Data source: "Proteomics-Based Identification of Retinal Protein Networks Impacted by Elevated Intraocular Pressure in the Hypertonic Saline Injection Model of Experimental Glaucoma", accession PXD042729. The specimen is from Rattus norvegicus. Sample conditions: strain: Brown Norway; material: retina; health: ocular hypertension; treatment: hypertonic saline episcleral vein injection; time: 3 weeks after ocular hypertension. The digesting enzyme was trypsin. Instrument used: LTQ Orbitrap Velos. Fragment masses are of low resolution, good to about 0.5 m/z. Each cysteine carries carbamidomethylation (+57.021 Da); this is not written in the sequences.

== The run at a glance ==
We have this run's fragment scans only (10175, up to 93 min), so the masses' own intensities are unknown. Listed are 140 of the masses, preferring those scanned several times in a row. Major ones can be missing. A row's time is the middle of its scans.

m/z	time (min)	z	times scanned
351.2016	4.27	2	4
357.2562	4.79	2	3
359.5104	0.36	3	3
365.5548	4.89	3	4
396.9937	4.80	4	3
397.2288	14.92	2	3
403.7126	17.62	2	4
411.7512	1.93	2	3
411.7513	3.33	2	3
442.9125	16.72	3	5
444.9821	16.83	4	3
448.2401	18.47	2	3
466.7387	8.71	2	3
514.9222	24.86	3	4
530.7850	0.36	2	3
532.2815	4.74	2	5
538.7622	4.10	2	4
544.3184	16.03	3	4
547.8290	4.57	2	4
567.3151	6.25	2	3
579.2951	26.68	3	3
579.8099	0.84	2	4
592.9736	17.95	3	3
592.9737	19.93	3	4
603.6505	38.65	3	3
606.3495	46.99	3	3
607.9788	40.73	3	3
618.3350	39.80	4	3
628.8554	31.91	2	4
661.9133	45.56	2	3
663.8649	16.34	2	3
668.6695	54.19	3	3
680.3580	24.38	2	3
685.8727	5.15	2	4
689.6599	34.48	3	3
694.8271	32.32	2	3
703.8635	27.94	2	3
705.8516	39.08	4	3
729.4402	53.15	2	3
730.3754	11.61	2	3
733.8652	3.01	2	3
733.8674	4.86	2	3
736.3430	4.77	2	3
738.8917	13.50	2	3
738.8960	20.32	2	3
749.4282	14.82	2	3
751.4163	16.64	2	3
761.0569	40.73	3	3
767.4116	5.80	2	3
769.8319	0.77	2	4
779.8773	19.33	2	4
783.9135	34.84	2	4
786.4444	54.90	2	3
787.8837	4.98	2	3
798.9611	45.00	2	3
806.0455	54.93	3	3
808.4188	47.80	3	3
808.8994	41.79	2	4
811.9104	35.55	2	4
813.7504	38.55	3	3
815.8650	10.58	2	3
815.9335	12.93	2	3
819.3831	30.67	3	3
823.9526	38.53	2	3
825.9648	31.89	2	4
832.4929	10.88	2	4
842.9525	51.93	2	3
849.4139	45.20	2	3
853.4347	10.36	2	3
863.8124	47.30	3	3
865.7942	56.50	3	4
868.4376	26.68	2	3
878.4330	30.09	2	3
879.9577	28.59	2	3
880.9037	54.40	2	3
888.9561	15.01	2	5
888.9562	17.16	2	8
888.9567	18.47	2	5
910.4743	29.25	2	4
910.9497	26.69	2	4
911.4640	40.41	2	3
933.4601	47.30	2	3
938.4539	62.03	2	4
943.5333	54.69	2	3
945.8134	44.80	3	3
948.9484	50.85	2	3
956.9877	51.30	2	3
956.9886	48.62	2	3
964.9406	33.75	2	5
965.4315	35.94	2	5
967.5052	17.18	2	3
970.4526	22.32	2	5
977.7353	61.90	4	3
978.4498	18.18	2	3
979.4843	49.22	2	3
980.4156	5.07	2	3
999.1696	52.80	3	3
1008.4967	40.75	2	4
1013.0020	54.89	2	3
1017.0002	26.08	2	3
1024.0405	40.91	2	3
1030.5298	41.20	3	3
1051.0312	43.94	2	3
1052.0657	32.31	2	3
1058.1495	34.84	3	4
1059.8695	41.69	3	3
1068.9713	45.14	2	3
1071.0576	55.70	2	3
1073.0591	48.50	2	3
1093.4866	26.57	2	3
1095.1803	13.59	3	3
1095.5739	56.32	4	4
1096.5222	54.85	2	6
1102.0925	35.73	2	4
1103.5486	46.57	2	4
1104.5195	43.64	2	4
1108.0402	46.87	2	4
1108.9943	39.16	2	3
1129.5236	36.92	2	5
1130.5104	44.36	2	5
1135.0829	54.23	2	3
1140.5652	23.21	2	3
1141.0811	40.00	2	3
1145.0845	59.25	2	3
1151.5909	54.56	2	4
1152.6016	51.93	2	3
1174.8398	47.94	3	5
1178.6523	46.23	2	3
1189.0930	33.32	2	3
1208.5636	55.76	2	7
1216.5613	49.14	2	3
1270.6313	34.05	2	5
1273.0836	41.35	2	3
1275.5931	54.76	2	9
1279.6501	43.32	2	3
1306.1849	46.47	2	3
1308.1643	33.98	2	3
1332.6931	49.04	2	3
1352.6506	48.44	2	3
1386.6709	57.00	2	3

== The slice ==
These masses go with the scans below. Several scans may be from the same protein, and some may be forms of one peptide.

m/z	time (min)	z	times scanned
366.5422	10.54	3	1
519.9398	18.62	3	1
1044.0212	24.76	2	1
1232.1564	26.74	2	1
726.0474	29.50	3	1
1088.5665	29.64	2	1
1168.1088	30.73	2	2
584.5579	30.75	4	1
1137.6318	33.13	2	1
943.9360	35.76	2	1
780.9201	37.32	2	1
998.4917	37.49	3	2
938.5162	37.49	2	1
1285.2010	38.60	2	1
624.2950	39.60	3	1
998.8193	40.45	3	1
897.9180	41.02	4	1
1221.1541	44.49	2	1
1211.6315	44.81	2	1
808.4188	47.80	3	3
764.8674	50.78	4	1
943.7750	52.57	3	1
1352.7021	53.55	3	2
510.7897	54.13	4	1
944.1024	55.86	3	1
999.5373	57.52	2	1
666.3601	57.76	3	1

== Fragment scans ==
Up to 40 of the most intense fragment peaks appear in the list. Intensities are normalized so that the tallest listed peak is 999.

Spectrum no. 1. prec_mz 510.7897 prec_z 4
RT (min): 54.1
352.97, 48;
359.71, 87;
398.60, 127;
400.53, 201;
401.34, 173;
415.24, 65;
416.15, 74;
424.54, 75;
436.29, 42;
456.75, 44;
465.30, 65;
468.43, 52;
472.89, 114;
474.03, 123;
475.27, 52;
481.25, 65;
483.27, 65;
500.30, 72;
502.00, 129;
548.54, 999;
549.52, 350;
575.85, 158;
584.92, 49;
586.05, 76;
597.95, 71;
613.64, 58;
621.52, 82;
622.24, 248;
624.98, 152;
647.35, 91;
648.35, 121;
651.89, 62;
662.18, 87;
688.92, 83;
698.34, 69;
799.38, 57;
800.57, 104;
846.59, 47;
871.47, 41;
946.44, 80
Best candidate: APPSFFAQVPQAPPVLVFK (high, 90%)
Assigned peaks: b7²⁺ = 359.71 | y7²⁺ = 400.53 | b5 = 500.30 | y10²⁺ = 548.54 | b11²⁺ = 586.05 | y11²⁺ = 597.95 | b12²⁺ = 621.52 | b6 = 647.35 | y12²⁺ = 662.18 | y7 = 799.38 | b8 = 846.59

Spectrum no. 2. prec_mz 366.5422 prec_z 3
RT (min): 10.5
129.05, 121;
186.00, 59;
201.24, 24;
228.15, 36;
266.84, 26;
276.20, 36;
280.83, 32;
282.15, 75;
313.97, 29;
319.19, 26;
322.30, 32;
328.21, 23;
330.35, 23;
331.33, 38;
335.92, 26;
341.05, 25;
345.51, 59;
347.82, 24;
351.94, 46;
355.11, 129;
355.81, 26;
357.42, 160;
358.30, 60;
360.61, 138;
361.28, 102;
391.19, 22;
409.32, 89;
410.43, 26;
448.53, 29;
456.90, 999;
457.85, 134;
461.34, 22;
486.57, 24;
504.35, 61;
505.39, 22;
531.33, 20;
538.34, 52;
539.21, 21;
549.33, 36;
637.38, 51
Best candidate: GKFKVESFR (very high, 99%)
Assigned peaks: b5²⁺ = 280.83 | y5²⁺ = 319.19 | y2 = 322.30 | precursor-H2O³⁺ = 360.61 | y3 = 409.32 | y3 isotope = 410.43 | y7²⁺ = 456.90 | b4 = 461.34 | y4 = 538.34 | y4 isotope = 539.21 | y5 = 637.38

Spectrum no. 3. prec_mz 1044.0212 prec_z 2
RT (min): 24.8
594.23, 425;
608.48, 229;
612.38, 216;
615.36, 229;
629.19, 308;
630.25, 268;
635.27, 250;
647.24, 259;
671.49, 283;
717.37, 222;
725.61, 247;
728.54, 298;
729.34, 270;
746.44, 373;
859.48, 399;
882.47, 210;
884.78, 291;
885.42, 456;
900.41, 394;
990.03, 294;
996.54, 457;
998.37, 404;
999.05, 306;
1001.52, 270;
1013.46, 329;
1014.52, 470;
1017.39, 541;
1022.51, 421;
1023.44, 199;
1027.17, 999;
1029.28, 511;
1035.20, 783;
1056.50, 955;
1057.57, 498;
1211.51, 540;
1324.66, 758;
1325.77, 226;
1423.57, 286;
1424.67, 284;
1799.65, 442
Best candidate: SCASQLVLGDNSPALRENR (high, 90%)
Assigned peaks: b6-H2O = 629.19 | b6 = 647.24 | y12²⁺ = 671.49 | b7-H2O = 728.54 | b7 = 746.44 | b8 = 859.48 | y16²⁺ = 885.42 | b10-H2O = 1013.46 | precursor-H2O²⁺ = 1035.20 | y9 = 1056.50 | y9 isotope = 1057.57

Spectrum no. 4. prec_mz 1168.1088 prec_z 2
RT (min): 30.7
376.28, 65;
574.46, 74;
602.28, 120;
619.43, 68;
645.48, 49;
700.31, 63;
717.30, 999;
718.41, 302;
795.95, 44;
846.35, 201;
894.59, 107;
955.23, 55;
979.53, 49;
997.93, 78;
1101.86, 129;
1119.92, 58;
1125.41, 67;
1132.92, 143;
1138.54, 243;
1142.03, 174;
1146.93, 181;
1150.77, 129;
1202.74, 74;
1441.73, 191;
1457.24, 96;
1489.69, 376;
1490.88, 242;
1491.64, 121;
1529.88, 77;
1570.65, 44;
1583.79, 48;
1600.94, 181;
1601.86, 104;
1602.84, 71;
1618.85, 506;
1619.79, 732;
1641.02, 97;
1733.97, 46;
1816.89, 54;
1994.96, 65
Best candidate: ANRPYDEPKLQEYTQTILR (high, 90%)
Assigned peaks: a5 = 574.46 | b5 = 602.28 | b6-NH3 = 700.31 | b6 = 717.30 | b6 isotope = 718.41 | b7 = 846.35 | y7 = 894.59 | y18²⁺ = 1132.92 | b12 = 1441.73 | y12 = 1489.69 | y12 isotope = 1490.88 | y13-H2O = 1600.94 | y13 = 1618.85 | y14 = 1733.97 | b15-NH3 = 1816.89

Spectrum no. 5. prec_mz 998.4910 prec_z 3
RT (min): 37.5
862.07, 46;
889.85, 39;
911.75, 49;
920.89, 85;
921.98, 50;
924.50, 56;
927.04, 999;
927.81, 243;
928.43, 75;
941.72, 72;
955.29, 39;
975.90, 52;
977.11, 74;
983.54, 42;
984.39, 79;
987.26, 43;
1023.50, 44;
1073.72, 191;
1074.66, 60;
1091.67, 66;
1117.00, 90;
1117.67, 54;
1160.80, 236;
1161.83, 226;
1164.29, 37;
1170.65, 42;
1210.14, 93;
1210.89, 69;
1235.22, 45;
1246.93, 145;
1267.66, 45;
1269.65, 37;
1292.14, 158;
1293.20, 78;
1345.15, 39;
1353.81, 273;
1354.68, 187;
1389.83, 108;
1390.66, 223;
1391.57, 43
Best candidate: NTPVYVSSPTWENHNGVFSAAGFKDIR (high, 90%)
Assigned peaks: y25³⁺ = 927.04 | b9-NH3 = 928.43 | y19²⁺ = 1073.72 | y20²⁺ = 1117.00 | y21²⁺ = 1160.80 | y22²⁺ = 1210.14 | y12 = 1267.66 | b25²⁺ = 1353.81 | y25²⁺ = 1389.83

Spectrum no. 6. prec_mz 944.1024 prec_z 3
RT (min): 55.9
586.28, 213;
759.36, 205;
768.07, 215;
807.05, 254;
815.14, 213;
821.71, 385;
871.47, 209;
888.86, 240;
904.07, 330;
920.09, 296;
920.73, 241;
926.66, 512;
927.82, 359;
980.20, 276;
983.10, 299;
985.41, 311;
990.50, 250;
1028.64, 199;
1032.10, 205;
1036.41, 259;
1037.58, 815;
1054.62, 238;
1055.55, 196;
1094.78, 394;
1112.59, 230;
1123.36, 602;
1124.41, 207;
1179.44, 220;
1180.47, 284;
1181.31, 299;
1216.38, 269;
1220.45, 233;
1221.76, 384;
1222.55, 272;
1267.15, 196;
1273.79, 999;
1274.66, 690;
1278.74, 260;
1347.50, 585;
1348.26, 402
Best candidate: HFDADGN(deam)GYIEGKELENFFQELEK (high, 90%)
Assigned peaks: b5 = 586.28 | b14²⁺ = 768.07 | b16²⁺ = 888.86 | y8 = 1054.62 | y8 isotope = 1055.55 | y18²⁺ = 1094.78 | y19²⁺ = 1123.36 | y20²⁺ = 1180.47 | y21²⁺ = 1216.38 | b11 = 1220.45 | b21²⁺ = 1221.76 | y22²⁺ = 1273.79 | y23²⁺ = 1347.50

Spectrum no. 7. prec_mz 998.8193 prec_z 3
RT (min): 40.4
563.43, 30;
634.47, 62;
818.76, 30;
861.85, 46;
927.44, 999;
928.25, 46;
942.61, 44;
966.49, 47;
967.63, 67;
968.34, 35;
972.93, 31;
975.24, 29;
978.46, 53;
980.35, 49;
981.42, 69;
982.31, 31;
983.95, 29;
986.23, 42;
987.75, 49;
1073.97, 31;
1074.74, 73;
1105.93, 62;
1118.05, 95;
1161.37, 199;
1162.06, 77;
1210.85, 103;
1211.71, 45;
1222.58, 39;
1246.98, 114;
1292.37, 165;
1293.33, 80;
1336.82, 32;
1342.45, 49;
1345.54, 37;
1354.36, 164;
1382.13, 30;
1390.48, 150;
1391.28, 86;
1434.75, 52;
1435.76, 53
Best candidate: NTPVYVSSPTWENHN(deam)GVFSAAGFKDIR (moderate, 65%) / NTPVYVSSPTWEN(deam)HNGVFSAAGFKDIR (very low, 15%) / something else (very low, 20%)
The fragments leave the site open.
Assigned peaks under the best match: y12²⁺ = 634.47 | y25³⁺ or b9-H2O = 927.44 | b17²⁺ = 942.61 | y17²⁺ = 975.24 | y19²⁺ = 1073.97 | y21²⁺ = 1161.37 | y22²⁺ or y11 = 1210.85 | y23²⁺ = 1292.37 | b25²⁺ = 1354.36 | y25²⁺ = 1390.48

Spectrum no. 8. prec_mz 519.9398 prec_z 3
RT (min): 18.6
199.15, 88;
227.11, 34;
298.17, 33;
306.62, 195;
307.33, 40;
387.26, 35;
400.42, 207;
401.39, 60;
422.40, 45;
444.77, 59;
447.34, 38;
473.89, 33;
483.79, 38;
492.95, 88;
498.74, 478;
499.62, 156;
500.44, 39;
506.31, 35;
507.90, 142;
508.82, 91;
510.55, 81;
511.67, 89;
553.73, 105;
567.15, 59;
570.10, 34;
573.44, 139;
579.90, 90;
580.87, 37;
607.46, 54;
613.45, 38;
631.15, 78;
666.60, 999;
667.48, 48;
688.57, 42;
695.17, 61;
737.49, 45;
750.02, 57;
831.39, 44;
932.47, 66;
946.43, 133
Best candidate: LIADFRDDPDPRK (very high, 99%)
Assigned peaks: a2 = 199.15 | b2 = 227.11 | b3 = 298.17 | y5²⁺ = 306.62 | y3 = 400.42 | y3 isotope = 401.39 | b8²⁺ = 473.89 | y9²⁺ = 573.44 | b10²⁺ = 579.90 | y10²⁺ = 631.15 | y11²⁺ = 666.60 | b7 = 831.39 | b8 = 946.43

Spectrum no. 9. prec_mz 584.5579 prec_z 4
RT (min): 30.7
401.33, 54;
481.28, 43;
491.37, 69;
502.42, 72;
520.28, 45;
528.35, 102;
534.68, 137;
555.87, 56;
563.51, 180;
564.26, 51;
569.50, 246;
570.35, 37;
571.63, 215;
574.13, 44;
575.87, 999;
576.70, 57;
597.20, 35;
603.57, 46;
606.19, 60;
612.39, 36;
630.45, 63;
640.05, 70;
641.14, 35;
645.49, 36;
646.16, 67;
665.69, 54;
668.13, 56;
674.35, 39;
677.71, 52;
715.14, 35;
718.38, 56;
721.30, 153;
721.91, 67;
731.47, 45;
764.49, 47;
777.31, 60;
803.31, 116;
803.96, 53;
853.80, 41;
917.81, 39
Best candidate: ANRPYDEPKLQEYTQTILR (high, 90%)
Assigned peaks: y3 = 401.33 | y4 = 502.42 | y13-H2O³⁺ or y13-NH3³⁺ = 534.68 | b14-H2O³⁺ = 563.51 | b14³⁺ = 569.50 | y9²⁺ = 575.87 | y5 = 630.45 | b12²⁺ or b18³⁺ = 721.30 | y6 = 731.47 | b13²⁺ = 803.31

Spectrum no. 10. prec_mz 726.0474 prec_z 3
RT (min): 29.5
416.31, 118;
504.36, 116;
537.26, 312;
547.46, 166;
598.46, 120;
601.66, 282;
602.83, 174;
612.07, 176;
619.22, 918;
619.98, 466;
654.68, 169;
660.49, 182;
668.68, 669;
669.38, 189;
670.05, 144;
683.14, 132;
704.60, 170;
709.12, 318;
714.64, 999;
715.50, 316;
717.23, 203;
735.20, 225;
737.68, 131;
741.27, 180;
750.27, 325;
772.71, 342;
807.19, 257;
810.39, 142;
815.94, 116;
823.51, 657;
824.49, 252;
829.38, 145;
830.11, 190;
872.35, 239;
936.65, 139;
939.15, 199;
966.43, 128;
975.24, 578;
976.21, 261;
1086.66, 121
Best candidate: QVEYLVNEKHIYLMPSGR (very high, 99%)
Assigned peaks: y4 = 416.31 | y9²⁺ = 537.26 | y5 = 547.46 | y10²⁺ = 601.66 | b10-H2O²⁺ = 612.07 | y6 = 660.49 | y13²⁺ = 772.71 | y7 = 823.51 | y7 isotope = 824.49 | y14²⁺ or b7-NH3 = 829.38 | y8 = 936.65 | y16²⁺ = 975.24

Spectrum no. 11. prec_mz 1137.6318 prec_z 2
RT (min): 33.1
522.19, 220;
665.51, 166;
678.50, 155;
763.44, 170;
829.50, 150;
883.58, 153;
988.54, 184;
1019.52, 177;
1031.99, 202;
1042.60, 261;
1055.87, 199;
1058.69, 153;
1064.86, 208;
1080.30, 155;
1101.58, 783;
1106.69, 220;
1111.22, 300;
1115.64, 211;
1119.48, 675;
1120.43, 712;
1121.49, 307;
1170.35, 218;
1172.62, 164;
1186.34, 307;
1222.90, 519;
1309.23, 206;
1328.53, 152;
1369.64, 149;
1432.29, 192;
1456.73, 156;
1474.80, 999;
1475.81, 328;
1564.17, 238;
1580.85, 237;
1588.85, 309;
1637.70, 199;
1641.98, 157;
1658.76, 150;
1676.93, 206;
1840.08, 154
Best candidate: IVATTLSNPELFKEWKGNVK (high, 90%)
Assigned peaks: y14-H2O²⁺ = 829.50 | y8 = 988.54 | y18²⁺ = 1031.99 | b19²⁺ = 1064.86 | y12-H2O = 1456.73 | y12 = 1474.80 | y12 isotope = 1475.81 | y13 = 1588.85 | y14-NH3 = 1658.76 | b16-H2O = 1840.08

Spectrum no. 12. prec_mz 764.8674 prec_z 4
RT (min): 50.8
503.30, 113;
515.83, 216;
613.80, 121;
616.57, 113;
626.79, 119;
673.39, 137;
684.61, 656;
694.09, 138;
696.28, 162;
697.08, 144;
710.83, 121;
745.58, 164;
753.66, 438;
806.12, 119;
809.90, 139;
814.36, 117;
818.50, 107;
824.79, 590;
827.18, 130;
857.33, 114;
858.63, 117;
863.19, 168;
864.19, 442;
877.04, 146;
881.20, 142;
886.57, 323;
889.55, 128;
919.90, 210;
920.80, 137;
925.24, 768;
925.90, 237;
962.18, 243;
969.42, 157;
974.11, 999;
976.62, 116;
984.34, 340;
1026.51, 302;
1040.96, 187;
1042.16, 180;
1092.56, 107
Best candidate: HFDADGNGYIEGKELENFFQELEKAR (very high, 99%)
Assigned peaks: y4 = 503.30 | y5 = 616.57 | y6 = 745.58 | b8 = 814.36 | y21³⁺ = 824.79 | y13²⁺ = 827.18 | y23³⁺ = 886.57 | y15²⁺ = 919.90 | y24³⁺ = 925.24 | y25³⁺ = 974.11 | y16²⁺ = 984.34 | y17²⁺ = 1040.96 | b19²⁺ = 1092.56

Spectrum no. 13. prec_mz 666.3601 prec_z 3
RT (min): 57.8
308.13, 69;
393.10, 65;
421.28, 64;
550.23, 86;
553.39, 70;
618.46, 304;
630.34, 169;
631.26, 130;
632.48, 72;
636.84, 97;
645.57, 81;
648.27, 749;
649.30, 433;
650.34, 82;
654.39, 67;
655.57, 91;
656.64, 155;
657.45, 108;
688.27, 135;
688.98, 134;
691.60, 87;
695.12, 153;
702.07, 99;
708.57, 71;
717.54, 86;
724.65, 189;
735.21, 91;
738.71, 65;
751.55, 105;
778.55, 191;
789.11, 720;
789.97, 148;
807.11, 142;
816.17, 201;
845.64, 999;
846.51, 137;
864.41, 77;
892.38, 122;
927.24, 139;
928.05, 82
Best candidate: SGYIEANELKGFLSDLLK (very high, 99%)
Assigned peaks: b3 = 308.13 | a4 = 393.10 | b4 = 421.28 | b5 = 550.23 | b10²⁺ = 553.39 | y16³⁺ = 618.46 | b12²⁺ = 655.57 | y6 = 688.27 | y12²⁺ = 688.98 | y13²⁺ = 724.65 | b7 = 735.21 | y14²⁺ = 789.11 | y15²⁺ = 845.64 | b8 = 864.41 | y8 = 892.38 | y16²⁺ = 927.24

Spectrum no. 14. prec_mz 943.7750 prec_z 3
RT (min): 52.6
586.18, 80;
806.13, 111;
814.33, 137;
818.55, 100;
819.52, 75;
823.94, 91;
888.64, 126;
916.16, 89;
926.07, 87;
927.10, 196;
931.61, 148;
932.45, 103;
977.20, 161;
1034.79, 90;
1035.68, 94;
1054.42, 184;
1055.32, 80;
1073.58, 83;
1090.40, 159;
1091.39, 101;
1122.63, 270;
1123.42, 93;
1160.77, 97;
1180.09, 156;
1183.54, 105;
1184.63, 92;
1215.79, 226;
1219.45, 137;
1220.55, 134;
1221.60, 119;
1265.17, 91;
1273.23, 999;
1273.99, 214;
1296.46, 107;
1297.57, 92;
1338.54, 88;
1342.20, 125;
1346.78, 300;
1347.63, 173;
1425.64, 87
Against scan 6, this peptide measures about 0.98 Da lighter. Recurring here: that scan's b5, b16²⁺, y8 and y20²⁺.
Best candidate: HFDADGNGYIEGKELENFFQELEK (very high, 99%)
Assigned peaks: b5 = 586.18 | y13²⁺ = 806.13 | b8 = 814.33 | b15²⁺ = 823.94 | b16²⁺ = 888.64 | y15²⁺ = 927.10 | b9 = 977.20 | y8 = 1054.42 | y8 isotope = 1055.32 | b10 = 1090.40 | b10 isotope = 1091.39 | y19²⁺ = 1122.63 | y20²⁺ = 1180.09 | y9 = 1183.54 | y9 isotope = 1184.63 | y21²⁺ = 1215.79 | b11 = 1219.45 | y22²⁺ = 1273.23 | y10 = 1296.46 | y10 isotope = 1297.57 | b23²⁺ = 1342.20 | y23²⁺ = 1346.78 | y11 = 1425.64

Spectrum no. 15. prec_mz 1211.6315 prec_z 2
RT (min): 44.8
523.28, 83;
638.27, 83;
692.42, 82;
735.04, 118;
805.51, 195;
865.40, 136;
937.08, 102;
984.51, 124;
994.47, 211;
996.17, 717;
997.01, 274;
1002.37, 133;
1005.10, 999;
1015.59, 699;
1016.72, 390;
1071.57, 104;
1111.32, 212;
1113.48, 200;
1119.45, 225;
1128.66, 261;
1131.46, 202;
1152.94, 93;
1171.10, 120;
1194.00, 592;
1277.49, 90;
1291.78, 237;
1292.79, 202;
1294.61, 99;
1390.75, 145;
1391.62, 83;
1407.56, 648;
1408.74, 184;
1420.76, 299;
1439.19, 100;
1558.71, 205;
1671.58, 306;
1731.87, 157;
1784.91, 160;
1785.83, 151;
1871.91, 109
Best candidate: IANDHSLNHEYLPILGLAEFR (very high, 99%)
Assigned peaks: a5 = 523.28 | b6 = 638.27 | y6 = 692.42 | y7 = 805.51 | b8 = 865.40 | b9-H2O = 984.51 | y17-H2O²⁺ = 996.17 | b9 = 1002.37 | y17²⁺ = 1005.10 | y9 = 1015.59 | y9 isotope = 1016.72 | b10-H2O = 1113.48 | y19²⁺ = 1119.45 | y10 = 1128.66 | b10 = 1131.46 | b11-NH3 = 1277.49 | y11 = 1291.78 | y11 isotope = 1292.79 | b11 = 1294.61 | b12 = 1407.56 | b12 isotope = 1408.74 | y12 = 1420.76 | y15 = 1784.91 | y15 isotope = 1785.83 | y16 = 1871.91

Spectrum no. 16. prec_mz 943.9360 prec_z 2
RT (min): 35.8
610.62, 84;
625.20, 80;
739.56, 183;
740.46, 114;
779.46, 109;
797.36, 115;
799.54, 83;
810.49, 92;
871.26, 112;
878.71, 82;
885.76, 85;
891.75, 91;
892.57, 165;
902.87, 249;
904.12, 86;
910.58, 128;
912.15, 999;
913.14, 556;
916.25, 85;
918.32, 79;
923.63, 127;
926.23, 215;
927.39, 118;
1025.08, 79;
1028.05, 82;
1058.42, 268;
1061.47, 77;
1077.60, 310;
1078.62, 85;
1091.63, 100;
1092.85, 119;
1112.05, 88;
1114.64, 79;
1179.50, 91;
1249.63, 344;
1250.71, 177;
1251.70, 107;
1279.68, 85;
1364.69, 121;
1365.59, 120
Best candidate: M(ox)FDLN(deam)GDGKLGLSEMSR (very high, 98%)
Assigned peaks: y14²⁺ = 739.56 | y7 = 779.46 | y8 = 892.57 | y10 = 1077.60 | y10 isotope = 1078.62 | y12 = 1249.63 | y12 isotope = 1250.71 | y13 = 1364.69

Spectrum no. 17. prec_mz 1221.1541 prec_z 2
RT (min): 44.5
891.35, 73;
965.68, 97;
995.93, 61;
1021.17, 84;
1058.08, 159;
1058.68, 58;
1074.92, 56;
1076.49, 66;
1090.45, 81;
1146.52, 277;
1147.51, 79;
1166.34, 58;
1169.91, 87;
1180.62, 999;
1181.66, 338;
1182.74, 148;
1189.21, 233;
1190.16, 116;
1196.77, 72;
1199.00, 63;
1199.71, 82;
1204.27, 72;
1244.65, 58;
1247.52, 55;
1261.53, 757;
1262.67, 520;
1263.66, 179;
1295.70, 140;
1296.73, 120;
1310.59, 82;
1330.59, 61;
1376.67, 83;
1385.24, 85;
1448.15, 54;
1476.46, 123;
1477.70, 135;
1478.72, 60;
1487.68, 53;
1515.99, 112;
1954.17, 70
Best candidate: VNLGVGAYRTDDSQPWVLPVVR (low, 60%) / something else (low, 40%)
Assigned peaks: y8 = 965.68 | y19²⁺ = 1058.08 | y9-NH3 = 1076.49 | b11 = 1146.52 | b11 isotope = 1147.51 | y10 = 1180.62 | y10 isotope = 1181.66 | b12-NH3 = 1244.65 | b12 = 1261.53 | b12 isotope = 1262.67 | y11 = 1295.70 | y11 isotope = 1296.73 | b13-H2O = 1330.59

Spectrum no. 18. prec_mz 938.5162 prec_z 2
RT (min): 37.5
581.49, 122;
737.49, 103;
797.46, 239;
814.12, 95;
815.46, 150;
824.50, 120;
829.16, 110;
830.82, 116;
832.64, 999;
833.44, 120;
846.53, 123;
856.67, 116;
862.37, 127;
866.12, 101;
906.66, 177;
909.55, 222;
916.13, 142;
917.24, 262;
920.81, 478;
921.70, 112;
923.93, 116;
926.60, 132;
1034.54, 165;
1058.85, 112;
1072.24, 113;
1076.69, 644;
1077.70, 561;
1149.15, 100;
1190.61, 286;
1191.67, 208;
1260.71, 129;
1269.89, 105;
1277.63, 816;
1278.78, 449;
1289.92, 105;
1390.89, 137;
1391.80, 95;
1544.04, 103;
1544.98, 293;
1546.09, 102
Compared with scan 11, this peptide measures about 398.23 Da lighter. Moved by the same mass, divided by the ion's charge: that scan's y12 to 1076.69 (y8 here), y13 to 1190.61 (y9 here), y18²⁺ to 832.64 (y14²⁺ here).
Best candidate: IVATTLSNPELFKEWK (high, 90%)
Assigned peaks: b6-H2O = 581.49 | y5 = 737.49 | y14²⁺ = 832.64 | y8 = 1076.69 | y9 = 1190.61 | y9 isotope = 1191.67 | y10-NH3 = 1260.71 | y10 = 1277.63 | y10 isotope = 1278.78 | y11 = 1390.89 | y11 isotope = 1391.80 | b14 = 1544.04

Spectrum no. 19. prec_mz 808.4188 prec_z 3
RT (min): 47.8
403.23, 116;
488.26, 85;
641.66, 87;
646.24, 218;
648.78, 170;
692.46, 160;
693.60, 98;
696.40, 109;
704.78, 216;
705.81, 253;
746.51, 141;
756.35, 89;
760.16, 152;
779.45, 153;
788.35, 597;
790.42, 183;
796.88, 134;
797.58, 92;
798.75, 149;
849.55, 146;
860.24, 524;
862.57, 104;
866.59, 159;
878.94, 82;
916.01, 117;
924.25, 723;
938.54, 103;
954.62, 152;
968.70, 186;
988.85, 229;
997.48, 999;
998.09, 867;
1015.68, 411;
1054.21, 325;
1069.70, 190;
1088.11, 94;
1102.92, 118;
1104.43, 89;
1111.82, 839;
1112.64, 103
Best candidate: IANDHSLN(deam)HEYLPILGLAEFR (very low, 35%) / IAN(deam)DHSLNHEYLPILGLAEFR (very low, 30%) / something else (very low, 35%)
The fragments leave the site open.
Assigned peaks under the best match: b11²⁺ = 648.78 | y6 = 692.46 | b12²⁺ = 704.78 | y13²⁺ = 779.45 | b8 or b15²⁺ = 866.59 | y9 = 1015.68 | y18-H2O²⁺ = 1054.21

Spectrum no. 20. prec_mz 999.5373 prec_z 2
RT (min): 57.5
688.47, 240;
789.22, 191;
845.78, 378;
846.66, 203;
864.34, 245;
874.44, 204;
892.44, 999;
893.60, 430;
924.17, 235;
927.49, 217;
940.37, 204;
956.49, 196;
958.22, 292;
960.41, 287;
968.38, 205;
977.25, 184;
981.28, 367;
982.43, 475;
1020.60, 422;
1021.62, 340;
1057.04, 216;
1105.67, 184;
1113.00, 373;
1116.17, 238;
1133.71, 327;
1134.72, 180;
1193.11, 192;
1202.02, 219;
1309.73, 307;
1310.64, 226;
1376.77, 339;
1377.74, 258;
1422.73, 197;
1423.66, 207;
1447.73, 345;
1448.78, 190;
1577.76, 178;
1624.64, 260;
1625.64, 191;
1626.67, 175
Best candidate: SGYIEANELKGFLSDLLK at M+1 (very high, 99%)
Assigned peaks: y6 = 688.47 | y14²⁺ = 789.22 | y15²⁺ = 845.78 | b8 = 864.34 | y8-H2O = 874.44 | y8 = 892.44 | y8 isotope = 893.60 | b9-NH3 = 960.41 | b9 = 977.25 | y9 = 1020.60 | y9 isotope = 1021.62 | b10 = 1105.67 | y10 = 1133.71 | y10 isotope = 1134.72 | b12 = 1309.73 | b12 isotope = 1310.64 | y12 = 1376.77 | y12 isotope = 1377.74 | b13 = 1422.73 | b13 isotope = 1423.66 | y13 = 1447.73 | y13 isotope = 1448.78 | b15 = 1624.64 | b15 isotope = 1625.64

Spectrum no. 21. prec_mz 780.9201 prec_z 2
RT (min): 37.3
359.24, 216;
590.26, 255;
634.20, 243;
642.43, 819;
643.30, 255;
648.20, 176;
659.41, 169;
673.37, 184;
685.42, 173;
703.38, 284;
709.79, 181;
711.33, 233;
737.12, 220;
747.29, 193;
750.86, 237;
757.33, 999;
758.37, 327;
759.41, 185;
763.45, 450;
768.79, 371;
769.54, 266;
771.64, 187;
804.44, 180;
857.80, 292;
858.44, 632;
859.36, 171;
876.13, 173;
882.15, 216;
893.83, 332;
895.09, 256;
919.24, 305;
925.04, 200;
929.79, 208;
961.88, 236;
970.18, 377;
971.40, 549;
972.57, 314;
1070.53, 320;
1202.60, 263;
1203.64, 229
Best candidate: LYTLVLTDPDAPSR (high, 90%)
Assigned peaks: y3 = 359.24 | b5 = 590.26 | y6 = 642.43 | y6 isotope = 643.30 | b6-H2O = 685.42 | b6 = 703.38 | y7 = 757.33 | y7 isotope = 758.37 | b7 = 804.44 | y8 = 858.44 | y8 isotope = 859.36 | b8 = 919.24 | y9 = 971.40 | y9 isotope = 972.57 | y10 = 1070.53 | b11 = 1202.60 | b11 isotope = 1203.64

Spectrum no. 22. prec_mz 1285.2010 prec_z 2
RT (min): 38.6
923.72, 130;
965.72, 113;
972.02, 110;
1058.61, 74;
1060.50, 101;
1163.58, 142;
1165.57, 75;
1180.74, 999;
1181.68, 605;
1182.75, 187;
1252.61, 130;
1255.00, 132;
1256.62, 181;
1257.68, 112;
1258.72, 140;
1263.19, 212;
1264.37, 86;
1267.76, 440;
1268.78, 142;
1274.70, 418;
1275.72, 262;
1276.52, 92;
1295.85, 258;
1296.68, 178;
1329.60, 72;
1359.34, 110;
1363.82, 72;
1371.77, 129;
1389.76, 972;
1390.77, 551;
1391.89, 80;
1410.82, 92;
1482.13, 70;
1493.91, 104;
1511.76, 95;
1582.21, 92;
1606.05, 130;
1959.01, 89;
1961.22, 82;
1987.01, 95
Best candidate: KVNLGVGAYRTDDSQPWVLPVVR (high, 90%)
Assigned peaks: y8 = 965.72 | b10 = 1058.61 | y10 = 1180.74 | y10 isotope = 1181.68 | b12 = 1274.70 | b12 isotope = 1275.72 | y11 = 1295.85 | y11 isotope = 1296.68 | b13-H2O = 1371.77 | b13 = 1389.76 | b13 isotope = 1390.77 | y12 = 1410.82 | y13-H2O = 1493.91 | y13 = 1511.76 | y17 = 1959.01 | b18 = 1987.01

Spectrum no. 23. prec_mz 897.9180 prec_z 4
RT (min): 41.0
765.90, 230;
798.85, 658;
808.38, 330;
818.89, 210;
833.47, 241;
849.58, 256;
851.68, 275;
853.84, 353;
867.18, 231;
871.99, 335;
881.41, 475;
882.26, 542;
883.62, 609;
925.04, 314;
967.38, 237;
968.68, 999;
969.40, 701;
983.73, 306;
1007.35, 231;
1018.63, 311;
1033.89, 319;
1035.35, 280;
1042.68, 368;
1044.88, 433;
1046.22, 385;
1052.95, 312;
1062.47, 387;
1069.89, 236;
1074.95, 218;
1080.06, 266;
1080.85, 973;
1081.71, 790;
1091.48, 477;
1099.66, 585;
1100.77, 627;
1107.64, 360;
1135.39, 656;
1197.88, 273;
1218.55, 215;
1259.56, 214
Best candidate: WYN(deam)GTDNKNTPVYVSSPTWENHNGVFSAAGFK (very low, 35%) / WYNGTDNKNTPVYVSSPTWENHN(deam)GVFSAAGFK (very low, 25%) / WYNGTDNKN(deam)TPVYVSSPTWENHNGVFSAAGFK (very low, 5%) / WYNGTDN(deam)KNTPVYVSSPTWENHNGVFSAAGFK (very low, 5%) / something else (very low, 30%)
The fragments leave the site open.
Assigned peaks under the best match: y22³⁺ = 798.85 | y16²⁺ = 881.41 | y9 = 883.62 | y17²⁺ = 925.04 | y18²⁺ = 968.68 | y20²⁺ = 1099.66 | y22²⁺ = 1197.88

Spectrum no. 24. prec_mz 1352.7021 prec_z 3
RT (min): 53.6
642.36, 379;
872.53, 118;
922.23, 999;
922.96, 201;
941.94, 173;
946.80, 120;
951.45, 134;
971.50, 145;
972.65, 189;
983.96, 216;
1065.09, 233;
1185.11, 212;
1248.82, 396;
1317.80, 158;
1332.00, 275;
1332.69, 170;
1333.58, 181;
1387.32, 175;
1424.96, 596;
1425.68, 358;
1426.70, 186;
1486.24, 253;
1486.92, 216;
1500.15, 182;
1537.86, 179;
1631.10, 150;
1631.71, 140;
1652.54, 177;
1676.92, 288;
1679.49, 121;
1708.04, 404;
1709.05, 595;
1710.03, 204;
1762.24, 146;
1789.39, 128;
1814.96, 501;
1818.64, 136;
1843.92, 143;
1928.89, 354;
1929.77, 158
Best candidate: VLTPTQVM(ox)NRPSSISWDGLDPGKLYTLVLTDPDAPSR (low, 60%) / something else (low, 40%)
Assigned peaks: y6 = 642.36 | y17²⁺ = 922.23 | y9 = 971.50 | b23²⁺ = 1248.82 | b31²⁺ = 1708.04 | y31²⁺ = 1709.05 | b17 = 1928.89 | b17 isotope = 1929.77

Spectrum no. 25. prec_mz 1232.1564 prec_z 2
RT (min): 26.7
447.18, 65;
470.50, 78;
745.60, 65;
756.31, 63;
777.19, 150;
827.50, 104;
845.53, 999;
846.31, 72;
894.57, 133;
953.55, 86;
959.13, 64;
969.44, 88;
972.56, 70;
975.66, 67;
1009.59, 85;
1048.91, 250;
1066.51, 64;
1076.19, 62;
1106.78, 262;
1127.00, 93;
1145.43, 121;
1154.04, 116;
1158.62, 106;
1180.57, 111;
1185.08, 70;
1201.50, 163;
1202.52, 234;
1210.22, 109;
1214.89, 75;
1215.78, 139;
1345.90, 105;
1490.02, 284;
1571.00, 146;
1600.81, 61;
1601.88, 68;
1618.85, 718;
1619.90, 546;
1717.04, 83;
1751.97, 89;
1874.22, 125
Compared with scan 4, the neutral mass is about 128.10 Da heavier. The peaks in common include scan 4's y7, y12 and y13. Shifted by that mass: scan 4's b6 to 845.53 (b7 here).
Best candidate: KANRPYDEPKLQEYTQTILR (high, 90%)
Assigned peaks: b4 = 470.50 | y12²⁺ = 745.60 | b7-H2O = 827.50 | b7 = 845.53 | y7 = 894.57 | b16-H2O²⁺ = 972.56 | y17-H2O²⁺ = 1066.51 | b19²⁺ = 1145.43 | y12 = 1490.02 | y13-H2O = 1600.81 | y13-NH3 = 1601.88 | y13 = 1618.85 | y13 isotope = 1619.90 | y14-NH3 = 1717.04

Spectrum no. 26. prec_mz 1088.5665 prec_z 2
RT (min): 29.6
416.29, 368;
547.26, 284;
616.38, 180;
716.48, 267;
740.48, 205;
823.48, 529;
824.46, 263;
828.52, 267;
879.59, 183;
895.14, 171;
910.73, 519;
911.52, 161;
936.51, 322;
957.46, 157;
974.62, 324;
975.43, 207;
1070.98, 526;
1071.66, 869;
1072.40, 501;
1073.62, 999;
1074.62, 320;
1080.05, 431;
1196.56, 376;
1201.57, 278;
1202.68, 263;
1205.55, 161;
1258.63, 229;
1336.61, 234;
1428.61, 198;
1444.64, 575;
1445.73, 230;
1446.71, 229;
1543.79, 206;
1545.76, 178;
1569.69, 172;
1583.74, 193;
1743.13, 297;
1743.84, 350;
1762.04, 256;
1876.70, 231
The same neutral mass as scan 10, in a different charge state and at about the same time. The peaks in common include that scan's y4, y5, y7 and y8.
Best candidate: QVEYLVNEKHIYLMPSGR (very high, 99%)
Assigned peaks: y4 = 416.29 | y5 = 547.26 | b5-NH3 = 616.38 | y7 = 823.48 | y7 isotope = 824.46 | b7-H2O = 828.52 | y15²⁺ = 910.73 | y8 = 936.51 | b8-H2O = 957.46 | y9 = 1073.62 | y9 isotope = 1074.62 | precursor-H2O²⁺ = 1080.05 | y10 = 1201.57 | y10 isotope = 1202.68 | b11-NH3 = 1336.61 | y12 = 1444.64 | y12 isotope = 1445.73 | y13 = 1543.79

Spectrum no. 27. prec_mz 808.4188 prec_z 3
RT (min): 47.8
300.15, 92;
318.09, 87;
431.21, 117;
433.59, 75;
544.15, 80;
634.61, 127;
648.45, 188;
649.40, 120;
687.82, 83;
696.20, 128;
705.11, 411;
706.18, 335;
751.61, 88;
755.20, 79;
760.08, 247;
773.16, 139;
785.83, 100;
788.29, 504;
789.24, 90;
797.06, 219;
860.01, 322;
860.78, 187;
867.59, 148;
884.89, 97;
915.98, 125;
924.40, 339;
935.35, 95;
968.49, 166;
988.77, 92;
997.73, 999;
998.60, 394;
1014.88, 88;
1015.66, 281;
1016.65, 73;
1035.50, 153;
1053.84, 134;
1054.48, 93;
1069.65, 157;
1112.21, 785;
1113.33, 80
Best candidate: unassigned

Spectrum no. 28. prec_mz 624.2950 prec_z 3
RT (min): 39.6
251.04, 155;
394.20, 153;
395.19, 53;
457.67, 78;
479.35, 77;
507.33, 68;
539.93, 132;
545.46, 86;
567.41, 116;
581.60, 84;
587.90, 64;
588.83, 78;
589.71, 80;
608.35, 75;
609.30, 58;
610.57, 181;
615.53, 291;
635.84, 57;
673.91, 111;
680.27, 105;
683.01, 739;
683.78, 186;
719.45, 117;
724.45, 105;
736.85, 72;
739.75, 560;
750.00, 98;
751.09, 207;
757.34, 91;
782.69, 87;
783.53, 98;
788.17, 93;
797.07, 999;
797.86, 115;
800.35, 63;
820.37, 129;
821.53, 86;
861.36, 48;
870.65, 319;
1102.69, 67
Best candidate: MFDLN(deam)GDGKLGLSEMSR (low, 40%) / something else (low, 60%)
Assigned peaks: a2 = 251.04 | b3 = 394.20 | b3 isotope = 395.19 | a4 = 479.35 | b4 = 507.33 | y11-H2O²⁺ = 587.90 | y13-H2O²⁺ = 673.91 | y13²⁺ = 683.01 | b14²⁺ or y14²⁺ = 739.75 | y15²⁺ = 797.07 | y16-H2O²⁺ = 861.36 | y16²⁺ = 870.65

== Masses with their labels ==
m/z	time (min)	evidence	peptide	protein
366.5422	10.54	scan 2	GKFKVESFR	Pebp1
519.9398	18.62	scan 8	LIADFRDDPDPRK	Got1
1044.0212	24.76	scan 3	SCASQLVLGDNSPALRENR	Got1
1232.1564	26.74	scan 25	KANRPYDEPKLQEYTQTILR	Calb2
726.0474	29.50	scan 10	QVEYLVNEKHIYLMPSGR	Got1
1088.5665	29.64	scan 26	QVEYLVNEKHIYLMPSGR	Got1
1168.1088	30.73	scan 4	ANRPYDEPKLQEYTQTILR	Calb2
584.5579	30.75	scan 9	ANRPYDEPKLQEYTQTILR	Calb2
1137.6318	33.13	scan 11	IVATTLSNPELFKEWKGNVK	Got1
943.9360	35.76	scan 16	M(ox)FDLN(deam)GDGKLGLSEMSR	Calb2
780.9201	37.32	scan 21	LYTLVLTDPDAPSR	Pebp1
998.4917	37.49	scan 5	NTPVYVSSPTWENHNGVFSAAGFKDIR	Got1
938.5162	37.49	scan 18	IVATTLSNPELFKEWK	Got1
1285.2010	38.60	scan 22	KVNLGVGAYRTDDSQPWVLPVVR	Got1
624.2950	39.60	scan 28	MFDLN(deam)GDGKLGLSEMSR (only a guess)	Calb2, if the peptide is right
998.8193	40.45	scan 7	NTPVYVSSPTWENHN(deam)GVFSAAGFKDIR (uncertain)	Got1, if the peptide is right
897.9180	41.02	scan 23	WYN(deam)GTDNKNTPVYVSSPTWENHNGVFSAAGFK (only a guess)	Got1, if the peptide is right
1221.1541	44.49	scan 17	VNLGVGAYRTDDSQPWVLPVVR (uncertain)	Got1, if the peptide is right
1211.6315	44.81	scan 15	IANDHSLNHEYLPILGLAEFR	Got1
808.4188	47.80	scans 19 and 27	IANDHSLN(deam)HEYLPILGLAEFR (only a guess)	Got1, if the peptide is right
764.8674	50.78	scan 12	HFDADGNGYIEGKELENFFQELEKAR	Calb2
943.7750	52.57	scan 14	HFDADGNGYIEGKELENFFQELEK	Calb2
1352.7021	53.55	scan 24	VLTPTQVM(ox)NRPSSISWDGLDPGKLYTLVLTDPDAPSR (uncertain)	Pebp1, if the peptide is right
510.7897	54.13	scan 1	APPSFFAQVPQAPPVLVFK	Got1
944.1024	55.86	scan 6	HFDADGN(deam)GYIEGKELENFFQELEK	Calb2
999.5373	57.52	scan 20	SGYIEANELKGFLSDLLK at M+1	Calb2
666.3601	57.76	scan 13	SGYIEANELKGFLSDLLK	Calb2

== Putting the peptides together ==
- Scans 1, 3, 5, 8, 10, 11, 15, 18, 22 and 26: 9 peptides of Aspartate aminotransferase, cytoplasmic (Got1, P13221). These scans cover residues 2-55, 61-100, 131-157, 306-325 and 370-387 of its 413 residues. Scans 7, 17, 19 and 23 may belong here too.
- Scans 2 and 21: 2 peptides of Phosphatidylethanolamine-binding protein 1 (Pebp1, P31044). These scans cover residues 63-76 and 147-155 of its 187 residues. Scan 24 may belong here too.
- Scans 4, 6, 9, 12, 13, 14, 16, 20 and 25: 6 peptides of Calretinin (Calb2, P47728). These scans cover residues 27-52 and 124-178 of its 271 residues. Scan 28 may belong here too.